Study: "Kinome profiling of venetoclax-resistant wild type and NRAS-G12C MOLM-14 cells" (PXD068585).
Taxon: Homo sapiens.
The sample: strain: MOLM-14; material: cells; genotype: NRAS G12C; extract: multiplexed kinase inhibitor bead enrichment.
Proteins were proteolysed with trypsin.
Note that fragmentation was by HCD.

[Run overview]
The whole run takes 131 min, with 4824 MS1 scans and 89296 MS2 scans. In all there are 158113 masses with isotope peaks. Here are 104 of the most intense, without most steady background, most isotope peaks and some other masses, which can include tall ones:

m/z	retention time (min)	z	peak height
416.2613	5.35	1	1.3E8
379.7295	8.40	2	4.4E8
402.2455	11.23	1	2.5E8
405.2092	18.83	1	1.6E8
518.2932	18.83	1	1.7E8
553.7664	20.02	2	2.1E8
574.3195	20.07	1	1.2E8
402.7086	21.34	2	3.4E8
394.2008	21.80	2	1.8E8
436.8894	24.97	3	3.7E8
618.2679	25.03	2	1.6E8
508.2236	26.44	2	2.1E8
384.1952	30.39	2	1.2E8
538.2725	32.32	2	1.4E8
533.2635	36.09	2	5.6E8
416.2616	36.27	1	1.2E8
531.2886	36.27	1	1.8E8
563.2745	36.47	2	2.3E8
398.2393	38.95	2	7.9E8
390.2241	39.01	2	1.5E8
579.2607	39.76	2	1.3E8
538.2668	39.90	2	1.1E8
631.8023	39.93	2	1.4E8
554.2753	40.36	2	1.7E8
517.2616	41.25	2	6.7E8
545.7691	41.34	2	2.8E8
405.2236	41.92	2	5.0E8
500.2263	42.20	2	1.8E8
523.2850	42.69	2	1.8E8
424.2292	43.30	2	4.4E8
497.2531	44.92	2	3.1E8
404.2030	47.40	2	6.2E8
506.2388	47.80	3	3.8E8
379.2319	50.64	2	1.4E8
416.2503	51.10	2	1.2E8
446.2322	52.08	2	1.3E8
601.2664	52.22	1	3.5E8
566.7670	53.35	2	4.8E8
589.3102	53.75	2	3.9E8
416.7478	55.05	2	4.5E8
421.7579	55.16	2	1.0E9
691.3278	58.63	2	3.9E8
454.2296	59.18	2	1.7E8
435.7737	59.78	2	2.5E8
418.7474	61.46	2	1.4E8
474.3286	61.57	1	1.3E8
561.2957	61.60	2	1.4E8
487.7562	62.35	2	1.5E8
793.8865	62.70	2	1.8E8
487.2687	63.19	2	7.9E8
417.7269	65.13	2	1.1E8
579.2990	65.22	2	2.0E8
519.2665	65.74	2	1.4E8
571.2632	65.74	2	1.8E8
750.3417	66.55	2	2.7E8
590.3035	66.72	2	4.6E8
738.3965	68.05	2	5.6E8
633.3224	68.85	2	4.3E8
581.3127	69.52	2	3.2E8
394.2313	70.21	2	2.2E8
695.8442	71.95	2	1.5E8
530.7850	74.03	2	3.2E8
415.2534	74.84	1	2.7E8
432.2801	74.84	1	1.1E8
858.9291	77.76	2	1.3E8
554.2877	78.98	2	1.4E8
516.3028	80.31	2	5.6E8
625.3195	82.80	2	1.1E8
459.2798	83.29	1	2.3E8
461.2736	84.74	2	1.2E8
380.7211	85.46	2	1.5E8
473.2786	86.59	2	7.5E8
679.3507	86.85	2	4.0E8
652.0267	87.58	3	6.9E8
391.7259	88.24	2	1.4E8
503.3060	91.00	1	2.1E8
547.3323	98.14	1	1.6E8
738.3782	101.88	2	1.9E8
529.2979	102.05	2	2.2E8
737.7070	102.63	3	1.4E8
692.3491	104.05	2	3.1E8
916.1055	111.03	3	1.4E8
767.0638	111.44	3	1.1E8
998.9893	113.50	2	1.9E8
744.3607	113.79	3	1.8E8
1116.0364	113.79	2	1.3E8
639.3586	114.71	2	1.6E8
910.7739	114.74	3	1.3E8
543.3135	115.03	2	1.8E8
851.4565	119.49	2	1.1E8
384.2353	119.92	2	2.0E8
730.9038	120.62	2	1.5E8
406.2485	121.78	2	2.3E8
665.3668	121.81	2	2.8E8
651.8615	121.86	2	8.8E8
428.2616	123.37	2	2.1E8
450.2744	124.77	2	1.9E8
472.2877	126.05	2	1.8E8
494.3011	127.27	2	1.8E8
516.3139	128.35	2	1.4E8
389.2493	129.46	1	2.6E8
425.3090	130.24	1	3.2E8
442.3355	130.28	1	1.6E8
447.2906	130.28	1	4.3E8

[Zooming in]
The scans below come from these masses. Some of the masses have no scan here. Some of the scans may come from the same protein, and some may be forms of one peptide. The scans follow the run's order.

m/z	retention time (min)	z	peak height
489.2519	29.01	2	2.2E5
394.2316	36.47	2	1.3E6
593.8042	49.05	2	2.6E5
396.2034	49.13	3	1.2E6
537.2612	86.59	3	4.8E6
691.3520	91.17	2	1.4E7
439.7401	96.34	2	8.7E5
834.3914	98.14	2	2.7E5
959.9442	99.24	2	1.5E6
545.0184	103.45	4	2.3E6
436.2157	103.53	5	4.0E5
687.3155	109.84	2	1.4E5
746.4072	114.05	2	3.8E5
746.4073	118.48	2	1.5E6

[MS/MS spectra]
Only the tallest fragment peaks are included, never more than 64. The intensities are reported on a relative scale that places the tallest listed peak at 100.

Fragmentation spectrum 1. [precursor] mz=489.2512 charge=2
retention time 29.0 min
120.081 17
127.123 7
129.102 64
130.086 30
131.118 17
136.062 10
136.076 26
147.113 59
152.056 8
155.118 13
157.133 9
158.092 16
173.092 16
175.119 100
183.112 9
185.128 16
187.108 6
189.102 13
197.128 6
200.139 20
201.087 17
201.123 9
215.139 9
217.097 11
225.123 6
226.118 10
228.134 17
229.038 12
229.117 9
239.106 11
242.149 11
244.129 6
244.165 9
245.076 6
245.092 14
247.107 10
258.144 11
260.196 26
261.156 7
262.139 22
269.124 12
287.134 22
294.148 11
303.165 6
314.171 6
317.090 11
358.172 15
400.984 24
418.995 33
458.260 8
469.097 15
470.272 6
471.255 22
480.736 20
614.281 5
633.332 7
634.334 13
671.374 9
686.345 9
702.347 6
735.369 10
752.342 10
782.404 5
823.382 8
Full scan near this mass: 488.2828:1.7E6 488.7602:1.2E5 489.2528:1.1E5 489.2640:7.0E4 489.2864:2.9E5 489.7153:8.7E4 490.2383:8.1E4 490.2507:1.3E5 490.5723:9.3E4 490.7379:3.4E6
Sequence: no confident match

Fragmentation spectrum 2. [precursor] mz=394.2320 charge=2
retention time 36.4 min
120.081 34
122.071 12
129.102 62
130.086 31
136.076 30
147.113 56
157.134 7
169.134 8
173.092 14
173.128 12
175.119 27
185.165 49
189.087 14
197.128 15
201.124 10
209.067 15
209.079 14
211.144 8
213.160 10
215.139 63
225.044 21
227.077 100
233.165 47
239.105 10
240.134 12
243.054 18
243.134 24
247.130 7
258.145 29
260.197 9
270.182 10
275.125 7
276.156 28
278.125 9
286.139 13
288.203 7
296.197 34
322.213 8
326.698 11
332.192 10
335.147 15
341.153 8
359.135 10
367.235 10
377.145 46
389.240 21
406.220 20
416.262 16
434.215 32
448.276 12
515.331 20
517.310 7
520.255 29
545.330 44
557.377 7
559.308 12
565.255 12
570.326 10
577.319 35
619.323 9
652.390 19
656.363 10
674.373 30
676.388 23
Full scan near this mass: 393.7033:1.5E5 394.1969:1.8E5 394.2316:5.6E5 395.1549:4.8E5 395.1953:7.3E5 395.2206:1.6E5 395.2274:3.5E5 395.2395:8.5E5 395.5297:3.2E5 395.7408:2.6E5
Sequence: LEGVIEK, fairly confident, 95%
Interpreted peaks:
| m/z | ion |
|---|---|
| 215.139 | a2 |
| 129.102 | y1-18 |
| 147.113 | y1 |
| 545.330 | y5 |
| 130.086 | y1-17 |
| 674.373 | y6 |
| 258.145 | y2-18 |
| 276.156 | y2 |
| 243.134 | b2 |
| 389.240 | y3 |
| 286.139 | int EGV |
| 270.182 | int GVI |
| 656.363 | y6-18 |

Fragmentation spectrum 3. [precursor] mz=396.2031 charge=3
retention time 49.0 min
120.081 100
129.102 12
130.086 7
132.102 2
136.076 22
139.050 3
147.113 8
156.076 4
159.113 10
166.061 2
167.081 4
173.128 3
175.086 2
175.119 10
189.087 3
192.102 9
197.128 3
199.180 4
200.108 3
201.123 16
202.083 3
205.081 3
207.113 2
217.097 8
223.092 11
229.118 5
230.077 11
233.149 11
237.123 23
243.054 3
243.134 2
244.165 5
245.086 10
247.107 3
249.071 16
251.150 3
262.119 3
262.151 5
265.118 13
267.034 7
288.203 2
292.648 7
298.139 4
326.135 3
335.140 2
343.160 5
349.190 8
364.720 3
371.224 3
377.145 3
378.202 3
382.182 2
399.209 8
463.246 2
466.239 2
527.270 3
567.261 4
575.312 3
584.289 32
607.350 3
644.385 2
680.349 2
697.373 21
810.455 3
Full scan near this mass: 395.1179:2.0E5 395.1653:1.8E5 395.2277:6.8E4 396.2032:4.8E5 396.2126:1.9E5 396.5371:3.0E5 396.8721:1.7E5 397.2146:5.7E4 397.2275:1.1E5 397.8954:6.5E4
Sequence: FNDILGQHSR, confident, 99%
Interpreted peaks:
| m/z | ion |
|---|---|
| 120.081 | imm F |
| 584.289 | y5 |
| 697.373 | y6 |
| 201.123 | int DI-28 |
| 230.077 | int ND |
| 175.119 | y1 |
| 349.190 | y6^2+ |
| 399.209 | y3 |
| 292.648 | y5^2+ |
| 229.118 | int DI |
| 343.160 | int NDI |
| 262.151 | y2 |
| 567.261 | y5-17 |
| 262.119 | b2 |
| 527.270 | y4 |
| 377.145 | b3 |
| 810.455 | y7 |
| 202.083 | int ND-28 |
| 200.108 | y3^2+ |
| 680.349 | y6-17 |
| 382.182 | y3-17 |
| 463.246 | y8^2+ |

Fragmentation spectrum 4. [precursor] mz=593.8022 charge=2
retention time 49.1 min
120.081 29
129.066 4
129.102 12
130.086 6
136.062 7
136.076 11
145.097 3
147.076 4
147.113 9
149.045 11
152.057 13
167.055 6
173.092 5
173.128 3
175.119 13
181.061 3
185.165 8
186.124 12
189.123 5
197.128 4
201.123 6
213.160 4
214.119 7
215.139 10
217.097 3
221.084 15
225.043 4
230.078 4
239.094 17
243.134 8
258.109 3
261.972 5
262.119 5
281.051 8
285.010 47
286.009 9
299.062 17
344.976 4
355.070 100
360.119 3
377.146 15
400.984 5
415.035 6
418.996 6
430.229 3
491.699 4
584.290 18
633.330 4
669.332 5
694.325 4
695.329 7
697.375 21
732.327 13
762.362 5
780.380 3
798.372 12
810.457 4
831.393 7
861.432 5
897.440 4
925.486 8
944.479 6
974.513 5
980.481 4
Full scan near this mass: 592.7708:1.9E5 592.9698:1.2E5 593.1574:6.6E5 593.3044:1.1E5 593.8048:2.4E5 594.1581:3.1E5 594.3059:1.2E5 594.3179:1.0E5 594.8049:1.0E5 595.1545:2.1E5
Same neutral mass as scan 3, in a different charge state and at about the same time. The peaks in common include scan 3's b2, b3, y1, y5, y6 and y7.
Sequence: FNDILGQHSR, confident, 99%
Interpreted peaks:
| m/z | ion |
|---|---|
| 120.081 | imm F |
| 697.375 | y6 |
| 584.290 | y5 |
| 377.146 | b3 |
| 175.119 | y1 |
| 925.486 | y8 |
| 262.119 | b2 |
| 810.457 | y7 |
| 360.119 | b3-17 |

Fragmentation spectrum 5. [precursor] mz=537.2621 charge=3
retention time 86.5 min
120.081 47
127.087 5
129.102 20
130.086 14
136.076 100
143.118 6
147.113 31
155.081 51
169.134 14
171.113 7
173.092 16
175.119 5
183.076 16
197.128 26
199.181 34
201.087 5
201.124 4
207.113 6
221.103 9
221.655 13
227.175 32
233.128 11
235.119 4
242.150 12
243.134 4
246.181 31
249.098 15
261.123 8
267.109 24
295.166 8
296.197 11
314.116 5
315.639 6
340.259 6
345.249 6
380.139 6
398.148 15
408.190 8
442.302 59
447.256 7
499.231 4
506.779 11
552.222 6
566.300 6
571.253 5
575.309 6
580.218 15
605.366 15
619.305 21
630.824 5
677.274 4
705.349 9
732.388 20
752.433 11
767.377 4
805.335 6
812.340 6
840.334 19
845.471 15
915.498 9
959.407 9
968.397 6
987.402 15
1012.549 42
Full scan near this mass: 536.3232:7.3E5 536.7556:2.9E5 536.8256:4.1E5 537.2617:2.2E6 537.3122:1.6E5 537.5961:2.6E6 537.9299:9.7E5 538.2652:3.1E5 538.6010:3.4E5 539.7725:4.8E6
Sequence: EAMEHPYFYPVVK, confident, 99%
Interpreted peaks:
| m/z | ion |
|---|---|
| 136.076 | imm Y |
| 442.302 | y4 |
| 120.081 | imm F |
| 1012.549 | y8 |
| 246.181 | y2 |
| 147.113 | y1 |
| 197.128 | int PV |
| 267.109 | int EH |
| 129.102 | y1-18 |
| 840.334 | b7-18 |
| 173.092 | a2 |
| 183.076 | b2-18 |
| 605.366 | y5 |
| 249.098 | int EH-18 |
| 580.218 | b5-18 |
| 398.148 | int MEH |
| 987.402 | b8-18 |
| 169.134 | int PV-28 |
| 130.086 | y1-17 |
| 221.655 | y4^2+ |
| 752.433 | y6 |
| 296.197 | int PVV |
| 233.128 | int PY-28 |
| 506.779 | y8^2+ |
| 915.498 | y7 |
| 705.349 | y11^2+ |
| 408.190 | int PYF |
| 261.123 | int PY |
| 380.139 | int MEH-18 |
| 575.309 | y9^2+ |
| 345.249 | y3 |
| 314.116 | b3-18 |
| 571.253 | int PYFY |
| 201.087 | b2 |
| 630.824 | y10-18^2+ |
| 767.377 | int PYFYPV |
| 235.119 | int HP |
| 677.274 | b6-18 |

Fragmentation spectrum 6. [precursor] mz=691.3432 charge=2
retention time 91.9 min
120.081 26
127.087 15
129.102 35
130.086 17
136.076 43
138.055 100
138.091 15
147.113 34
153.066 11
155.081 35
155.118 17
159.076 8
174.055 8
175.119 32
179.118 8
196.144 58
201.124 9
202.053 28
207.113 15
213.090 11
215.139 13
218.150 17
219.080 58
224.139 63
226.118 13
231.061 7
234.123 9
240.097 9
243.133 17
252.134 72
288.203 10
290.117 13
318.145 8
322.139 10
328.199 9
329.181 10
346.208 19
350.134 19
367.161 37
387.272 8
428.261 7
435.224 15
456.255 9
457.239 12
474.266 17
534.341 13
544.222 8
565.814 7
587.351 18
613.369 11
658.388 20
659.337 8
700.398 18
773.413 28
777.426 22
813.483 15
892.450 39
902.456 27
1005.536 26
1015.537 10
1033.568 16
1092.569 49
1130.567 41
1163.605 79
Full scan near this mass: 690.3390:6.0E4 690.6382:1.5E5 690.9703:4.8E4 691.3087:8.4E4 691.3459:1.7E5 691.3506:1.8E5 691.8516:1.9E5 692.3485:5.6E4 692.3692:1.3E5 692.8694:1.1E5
Sequence: AM[+15.9949]ASLDNEFVLR, confident, 99%
Interpreted peaks:
| m/z | ion |
|---|---|
| 1163.605 | y10 |
| 219.080 | b2 |
| 1092.569 | y9 |
| 892.450 | y7 |
| 155.081 | b2-64 |
| 175.119 | y1 |
| 120.081 | imm F |
| 1005.536 | y8 |
| 777.426 | y6 |
| 226.118 | b3-64 |
| 290.117 | b3 |
| 534.341 | y4 |
| 288.203 | y2 |
| 387.272 | y3 |

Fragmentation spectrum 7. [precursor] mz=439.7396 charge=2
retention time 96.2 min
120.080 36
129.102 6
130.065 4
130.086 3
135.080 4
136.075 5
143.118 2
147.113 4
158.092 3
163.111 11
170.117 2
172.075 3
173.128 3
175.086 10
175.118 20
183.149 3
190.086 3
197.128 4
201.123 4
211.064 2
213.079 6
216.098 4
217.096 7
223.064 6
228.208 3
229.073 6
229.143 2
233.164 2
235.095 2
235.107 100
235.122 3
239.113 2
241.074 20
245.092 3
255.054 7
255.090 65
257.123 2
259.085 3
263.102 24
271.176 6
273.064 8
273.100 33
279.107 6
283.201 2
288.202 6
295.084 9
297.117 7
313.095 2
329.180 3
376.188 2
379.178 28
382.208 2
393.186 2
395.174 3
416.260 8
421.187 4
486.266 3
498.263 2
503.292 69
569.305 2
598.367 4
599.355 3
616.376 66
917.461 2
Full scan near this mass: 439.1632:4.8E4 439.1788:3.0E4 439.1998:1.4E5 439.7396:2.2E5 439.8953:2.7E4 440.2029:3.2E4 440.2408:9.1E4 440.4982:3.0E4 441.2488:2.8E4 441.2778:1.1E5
Sequence: DFLSQLR, fairly confident, 95%
Interpreted peaks:
| m/z | ion |
|---|---|
| 235.107 | a2 |
| 503.292 | y4 |
| 616.376 | y5 |
| 120.080 | imm F |
| 263.102 | b2 |
| 175.118 | y1 |
| 416.260 | y3 |
| 271.176 | y2-17 |
| 288.202 | y2 |
| 216.098 | int SQ |
| 201.123 | int LS |
| 598.367 | y5-18 |
| 599.355 | y5-17 |
| 245.092 | b2-18 |
| 173.128 | int LS-28 |
| 486.266 | y4-17 |
| 329.180 | int LSQ |
| 158.092 | y1-17 |
| 376.188 | b3 |

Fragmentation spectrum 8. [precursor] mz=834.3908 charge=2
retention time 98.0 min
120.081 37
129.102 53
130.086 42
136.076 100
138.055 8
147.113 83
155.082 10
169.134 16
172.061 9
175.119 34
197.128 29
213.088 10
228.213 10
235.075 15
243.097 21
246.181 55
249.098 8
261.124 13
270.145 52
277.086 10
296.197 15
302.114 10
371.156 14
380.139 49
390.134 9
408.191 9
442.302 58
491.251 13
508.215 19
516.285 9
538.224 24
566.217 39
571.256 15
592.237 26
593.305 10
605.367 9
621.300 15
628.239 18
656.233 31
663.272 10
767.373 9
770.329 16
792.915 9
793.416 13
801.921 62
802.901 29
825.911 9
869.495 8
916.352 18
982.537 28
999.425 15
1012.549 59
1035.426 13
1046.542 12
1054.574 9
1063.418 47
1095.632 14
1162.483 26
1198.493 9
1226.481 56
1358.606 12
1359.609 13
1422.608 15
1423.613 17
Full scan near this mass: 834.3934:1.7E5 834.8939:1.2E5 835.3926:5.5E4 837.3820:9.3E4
Relative to scan 5, the neutral mass is about 58.00 Da heavier. The peaks in common include scan 5's y1, y2, y4, y5 and y8.
Sequence: [+42.0106]-EAM[+15.9949]EHPYFYPVVK, fairly confident, 90%
Interpreted peaks:
| m/z | ion |
|---|---|
| 136.076 | imm Y |
| 147.113 | y1 |
| 1012.549 | y8 |
| 442.302 | y4 |
| 1226.481 | b9 |
| 246.181 | y2 |
| 129.102 | y1-18 |
| 1063.418 | b8 |
| 130.086 | y1-17 |
| 120.081 | imm F |
| 656.233 | b5 |
| 197.128 | int PV |
| 1162.483 | b9-64 |
| 592.237 | b5-64 |
| 243.097 | b2 |
| 916.352 | b7 |
| 628.239 | a5 |
| 1423.613 | b11 isotope |
| 169.134 | int PV-28 |
| 296.197 | int PVV |
| 1422.608 | b11 |
| 999.425 | b8-64 |
| 571.256 | int PYFY |
| 261.124 | int PY |
| 1359.609 | b11-64 isotope |
| 1035.426 | a8 |
| 1358.606 | b11-64 |
| 277.086 | int M[+15.9949]E |
| 390.134 | b3 |
| 172.061 | b1 |
| 605.367 | y5 |
| 408.191 | int PYF |
| 1198.493 | a9 |
| 767.373 | int PYFYPV |

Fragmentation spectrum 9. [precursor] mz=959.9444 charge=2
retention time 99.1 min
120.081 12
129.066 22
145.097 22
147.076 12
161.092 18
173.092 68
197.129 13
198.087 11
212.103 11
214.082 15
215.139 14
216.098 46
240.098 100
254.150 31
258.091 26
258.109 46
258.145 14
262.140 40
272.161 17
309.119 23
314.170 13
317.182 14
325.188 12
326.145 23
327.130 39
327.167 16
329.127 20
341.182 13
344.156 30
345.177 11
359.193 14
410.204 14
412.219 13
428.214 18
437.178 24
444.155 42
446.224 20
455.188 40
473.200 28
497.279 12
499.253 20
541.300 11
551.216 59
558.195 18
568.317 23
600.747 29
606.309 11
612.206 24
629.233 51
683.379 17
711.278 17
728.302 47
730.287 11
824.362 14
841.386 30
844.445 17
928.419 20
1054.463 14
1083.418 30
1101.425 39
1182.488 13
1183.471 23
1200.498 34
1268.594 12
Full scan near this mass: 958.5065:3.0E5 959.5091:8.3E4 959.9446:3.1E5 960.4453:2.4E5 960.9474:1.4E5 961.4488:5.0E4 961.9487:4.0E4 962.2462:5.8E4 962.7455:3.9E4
Sequence: EQSQPC[+57.0215]ADNAVLSSGLTAA, fairly confident, 90%
Interpreted peaks:
| m/z | ion |
|---|---|
| 240.098 | b2-18 |
| 629.233 | int PC[+57.0215]ADNA |
| 258.109 | b2 |
| 444.155 | int PC[+57.0215]AD |
| 262.140 | y3 |
| 455.188 | b4-18 |
| 1101.425 | b10 |
| 327.130 | b3-18 |
| 1200.498 | b11 |
| 254.150 | int GLT-18 |
| 344.156 | int QSQ |
| 1083.418 | b10-18 |
| 473.200 | b4 |
| 326.145 | int QSQ-18 |
| 1183.471 | b11-17 |
| 329.127 | int PC[+57.0215]A |
| 558.195 | int PC[+57.0215]ADN |
| 161.092 | y2 |
| 272.161 | int GLT |
| 359.193 | int SGLT |
| 258.145 | int SGL |
| 1182.488 | b11-18 |
| 345.177 | int LSSG |
| 730.287 | b6 |
| 606.309 | y7 |

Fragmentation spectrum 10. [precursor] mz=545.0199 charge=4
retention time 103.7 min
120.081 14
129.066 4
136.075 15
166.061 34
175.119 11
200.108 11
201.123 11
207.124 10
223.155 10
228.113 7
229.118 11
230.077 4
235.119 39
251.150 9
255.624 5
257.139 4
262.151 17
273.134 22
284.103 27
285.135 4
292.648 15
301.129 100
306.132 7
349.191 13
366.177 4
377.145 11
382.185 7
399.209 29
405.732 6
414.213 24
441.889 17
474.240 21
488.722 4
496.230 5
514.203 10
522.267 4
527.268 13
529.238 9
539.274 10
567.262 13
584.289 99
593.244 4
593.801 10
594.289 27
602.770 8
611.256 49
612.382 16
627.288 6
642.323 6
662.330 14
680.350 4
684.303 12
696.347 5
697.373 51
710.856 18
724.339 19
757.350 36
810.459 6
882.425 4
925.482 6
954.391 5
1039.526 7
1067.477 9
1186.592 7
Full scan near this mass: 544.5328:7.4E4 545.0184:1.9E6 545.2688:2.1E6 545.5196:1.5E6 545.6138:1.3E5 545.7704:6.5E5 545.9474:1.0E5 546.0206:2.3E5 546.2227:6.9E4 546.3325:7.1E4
Compared with scan 4, this peptide measures about 990.46 Da heavier. Shared peaks include that scan's y1, y5, y6, y7 and y8.
Sequence: YHIDLDPHFNDILGQHSR, confident, 99%
Interpreted peaks:
| m/z | ion |
|---|---|
| 301.129 | b2 |
| 584.289 | y5 |
| 697.373 | y6 |
| 611.256 | int PHFND |
| 235.119 | int PH |
| 757.350 | b6 |
| 399.209 | y3 |
| 414.213 | b3 |
| 273.134 | a2 |
| 474.240 | y12^3+ |
| 724.339 | int PHFNDI |
| 710.856 | y12^2+ |
| 262.151 | y2 |
| 441.889 | y11^3+ |
| 292.648 | y5^2+ |
| 136.075 | imm Y |
| 120.081 | imm F |
| 662.330 | y11^2+ |
| 349.191 | y6^2+ |
| 527.268 | y4 |
| 567.262 | y5-17 |
| 684.303 | b11^2+ |
| 175.119 | y1 |
| 229.118 | int ID |
| 201.123 | int ID-28 |
| 377.145 | int FND |
| 200.108 | y3^2+ |
| 593.801 | y10^2+ |
| 514.203 | int HFND |
| 207.124 | int PH-28 |
| 223.155 | int HI-28 |
| 529.238 | b4 |
| 251.150 | int HI |
| 1186.592 | y10 |
| 1039.526 | y9 |
| 382.185 | y3-17 |
| 925.482 | y8 |
| 810.459 | y7 |
| 642.323 | b5 |
| 405.732 | y7^2+ |
| 496.230 | b8^2+ |
| 255.624 | y4-17^2+ |
| 680.350 | y6-17 |
| 285.135 | int HF |
| 230.077 | int ND |
| 366.177 | int HID |
| 257.139 | int HF-28 |
| 882.425 | y15^2+ |

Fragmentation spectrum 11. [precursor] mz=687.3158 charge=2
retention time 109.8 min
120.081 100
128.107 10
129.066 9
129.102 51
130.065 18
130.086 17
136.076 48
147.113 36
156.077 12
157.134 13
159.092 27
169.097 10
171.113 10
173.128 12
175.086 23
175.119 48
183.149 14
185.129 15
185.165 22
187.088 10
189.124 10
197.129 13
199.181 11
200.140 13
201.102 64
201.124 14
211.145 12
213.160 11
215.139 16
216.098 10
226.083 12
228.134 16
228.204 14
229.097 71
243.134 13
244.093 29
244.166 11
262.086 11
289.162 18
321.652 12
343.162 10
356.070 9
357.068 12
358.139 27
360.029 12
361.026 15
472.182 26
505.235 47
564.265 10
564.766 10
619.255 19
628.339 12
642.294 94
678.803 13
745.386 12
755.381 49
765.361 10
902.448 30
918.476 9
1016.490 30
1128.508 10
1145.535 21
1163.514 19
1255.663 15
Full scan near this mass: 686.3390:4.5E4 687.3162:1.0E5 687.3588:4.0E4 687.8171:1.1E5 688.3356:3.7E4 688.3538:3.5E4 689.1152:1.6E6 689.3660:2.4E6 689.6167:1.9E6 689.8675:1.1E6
Sequence: [+42.0106]-WENFIHSENR, fairly confident, 90%
Interpreted peaks:
| m/z | ion |
|---|---|
| 120.081 | imm F |
| 642.294 | y5 |
| 229.097 | b1 |
| 201.102 | a1 |
| 755.381 | y6 |
| 175.119 | y1 |
| 505.235 | y4 |
| 902.448 | y7 |
| 1016.490 | y8 |
| 244.093 | int EN |
| 358.139 | b2 |
| 159.092 | imm W |
| 472.182 | b3 |
| 1145.535 | y9 |
| 619.255 | b4 |
| 289.162 | y2 |
| 678.803 | p-17^2+ |
| 321.652 | y5^2+ |
| 226.083 | int EN-18 |
| 1128.508 | y9-17 |
| 564.766 | y9-18^2+ isotope |
| 564.265 | y9-18^2+ |
| 216.098 | int EN-28 |

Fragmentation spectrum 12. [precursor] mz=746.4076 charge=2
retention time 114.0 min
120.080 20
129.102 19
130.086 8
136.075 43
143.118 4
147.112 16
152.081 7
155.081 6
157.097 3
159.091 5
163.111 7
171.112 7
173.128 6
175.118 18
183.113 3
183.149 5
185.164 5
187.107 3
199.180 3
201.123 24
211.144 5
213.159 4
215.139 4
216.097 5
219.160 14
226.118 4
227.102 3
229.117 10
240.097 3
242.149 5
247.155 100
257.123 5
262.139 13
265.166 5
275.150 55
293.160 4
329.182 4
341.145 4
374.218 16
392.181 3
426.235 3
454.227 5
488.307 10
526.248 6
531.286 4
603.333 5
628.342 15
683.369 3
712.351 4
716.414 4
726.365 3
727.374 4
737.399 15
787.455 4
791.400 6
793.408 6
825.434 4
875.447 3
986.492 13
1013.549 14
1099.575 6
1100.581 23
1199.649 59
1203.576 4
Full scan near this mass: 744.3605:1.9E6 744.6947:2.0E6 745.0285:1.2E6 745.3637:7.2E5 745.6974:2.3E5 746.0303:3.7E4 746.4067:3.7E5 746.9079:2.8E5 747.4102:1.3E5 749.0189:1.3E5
Sequence: [+42.0106]-HLVSPEALDLLDK, leaning, 75%
Interpreted peaks:
| m/z | ion |
|---|---|
| 1199.649 | y11 |
| 275.150 | b2-18 |
| 1100.581 | y10 |
| 129.102 | y1-18 |
| 374.218 | b3-18 |
| 147.112 | y1 |
| 737.399 | p-18^2+ |
| 1013.549 | y9 |
| 986.492 | b9-18 |
| 262.139 | y2 |
| 488.307 | y4 |
| 130.086 | y1-17 |
| 152.081 | a1 |
| 1099.575 | b10-18 |
| 526.248 | int PEALD |
| 603.333 | y5 |
| 265.166 | a2 |
| 293.160 | b2 |
| 787.455 | y7 |
| 716.414 | y6 |

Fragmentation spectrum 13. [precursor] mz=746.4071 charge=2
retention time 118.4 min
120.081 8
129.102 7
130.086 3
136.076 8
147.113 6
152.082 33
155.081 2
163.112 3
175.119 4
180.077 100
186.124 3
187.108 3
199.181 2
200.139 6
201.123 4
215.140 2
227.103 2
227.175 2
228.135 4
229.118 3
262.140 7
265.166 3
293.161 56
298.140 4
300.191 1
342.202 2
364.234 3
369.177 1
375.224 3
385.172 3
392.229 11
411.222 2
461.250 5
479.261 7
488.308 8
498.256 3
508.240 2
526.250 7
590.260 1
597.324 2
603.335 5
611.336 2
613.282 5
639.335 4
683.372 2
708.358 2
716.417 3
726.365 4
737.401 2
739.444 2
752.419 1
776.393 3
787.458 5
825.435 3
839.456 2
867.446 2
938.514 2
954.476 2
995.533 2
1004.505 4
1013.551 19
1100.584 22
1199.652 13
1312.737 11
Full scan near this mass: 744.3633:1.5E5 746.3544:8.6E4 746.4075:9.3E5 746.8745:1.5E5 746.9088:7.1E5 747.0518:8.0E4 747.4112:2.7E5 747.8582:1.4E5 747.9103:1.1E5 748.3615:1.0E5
Sequence: [+42.0106]-HLVSPEALDLLDK, fairly confident, 90%
Interpreted peaks:
| m/z | ion |
|---|---|
| 180.077 | b1 |
| 293.161 | b2 |
| 152.082 | a1 |
| 1100.584 | y10 |
| 1013.551 | y9 |
| 1199.652 | y11 |
| 392.229 | b3 |
| 1312.737 | y12 |
| 488.308 | y4 |
| 479.261 | b4 |
| 129.102 | y1-18 |
| 262.140 | y2 |
| 526.250 | int PEALD |
| 147.113 | y1 |
| 603.335 | y5 |
| 461.250 | b4-18 |
| 787.458 | y7 |
| 298.140 | int PEA |
| 639.335 | int PEALDL |
| 1004.505 | b9 |
| 201.123 | int LD-28 |
| 375.224 | y3 |
| 130.086 | y1-17 |
| 716.417 | y6 |
| 265.166 | a2 |
| 364.234 | a3 |
| 229.118 | int LD |
| 385.172 | int SPEA |
| 776.393 | b7 |
| 187.108 | int VS |
| 199.181 | int LL-28 |
| 342.202 | int LDL |
| 227.103 | int PE |
| 411.222 | int PEAL |
| 737.401 | p-18^2+ |
| 227.175 | int LL |
| 995.533 | y9-18 |
| 300.191 | int LVS |

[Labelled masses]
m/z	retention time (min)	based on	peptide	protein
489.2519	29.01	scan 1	no label	-
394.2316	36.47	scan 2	LEGVIEK	RIPK3
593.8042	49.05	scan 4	FNDILGQHSR	CSNK2A2
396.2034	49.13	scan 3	FNDILGQHSR	CSNK2A2
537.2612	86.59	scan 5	EAMEHPYFYPVVK	CSNK2A2
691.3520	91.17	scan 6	AM[+15.9949]ASLDNEFVLR	RIPK3
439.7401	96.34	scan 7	DFLSQLR	RIPK3
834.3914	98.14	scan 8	[+42.0106]-EAM[+15.9949]EHPYFYPVVK	CSNK2A2
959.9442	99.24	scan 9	EQSQPC[+57.0215]ADNAVLSSGLTAA	CSNK2A2
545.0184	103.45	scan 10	YHIDLDPHFNDILGQHSR	CSNK2A2
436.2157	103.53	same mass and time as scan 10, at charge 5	YHIDLDPHFNDILGQHSR	CSNK2A2
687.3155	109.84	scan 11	[+42.0106]-WENFIHSENR	CSNK2A2
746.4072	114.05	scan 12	[+42.0106]-HLVSPEALDLLDK (uncertain)	CSNK2A2, if the peptide is right
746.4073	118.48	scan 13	[+42.0106]-HLVSPEALDLLDK	CSNK2A2

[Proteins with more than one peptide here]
- Scans 2, 6 and 7: 3 peptides of Receptor-interacting serine/threonine-protein kinase 3 (RIPK3, Q9Y572). These scans cover residues 63-81 and 303-309 of its 518 residues.
- Scans 3, 4, 5, 8, 9, 10, 11 and 13: 6 peptides of Casein kinase II subunit alpha' (CSNK2A2, P19784). These scans cover residues 262-279, 282-304 and 318-349 of its 350 residues. Scan 12 may belong here too.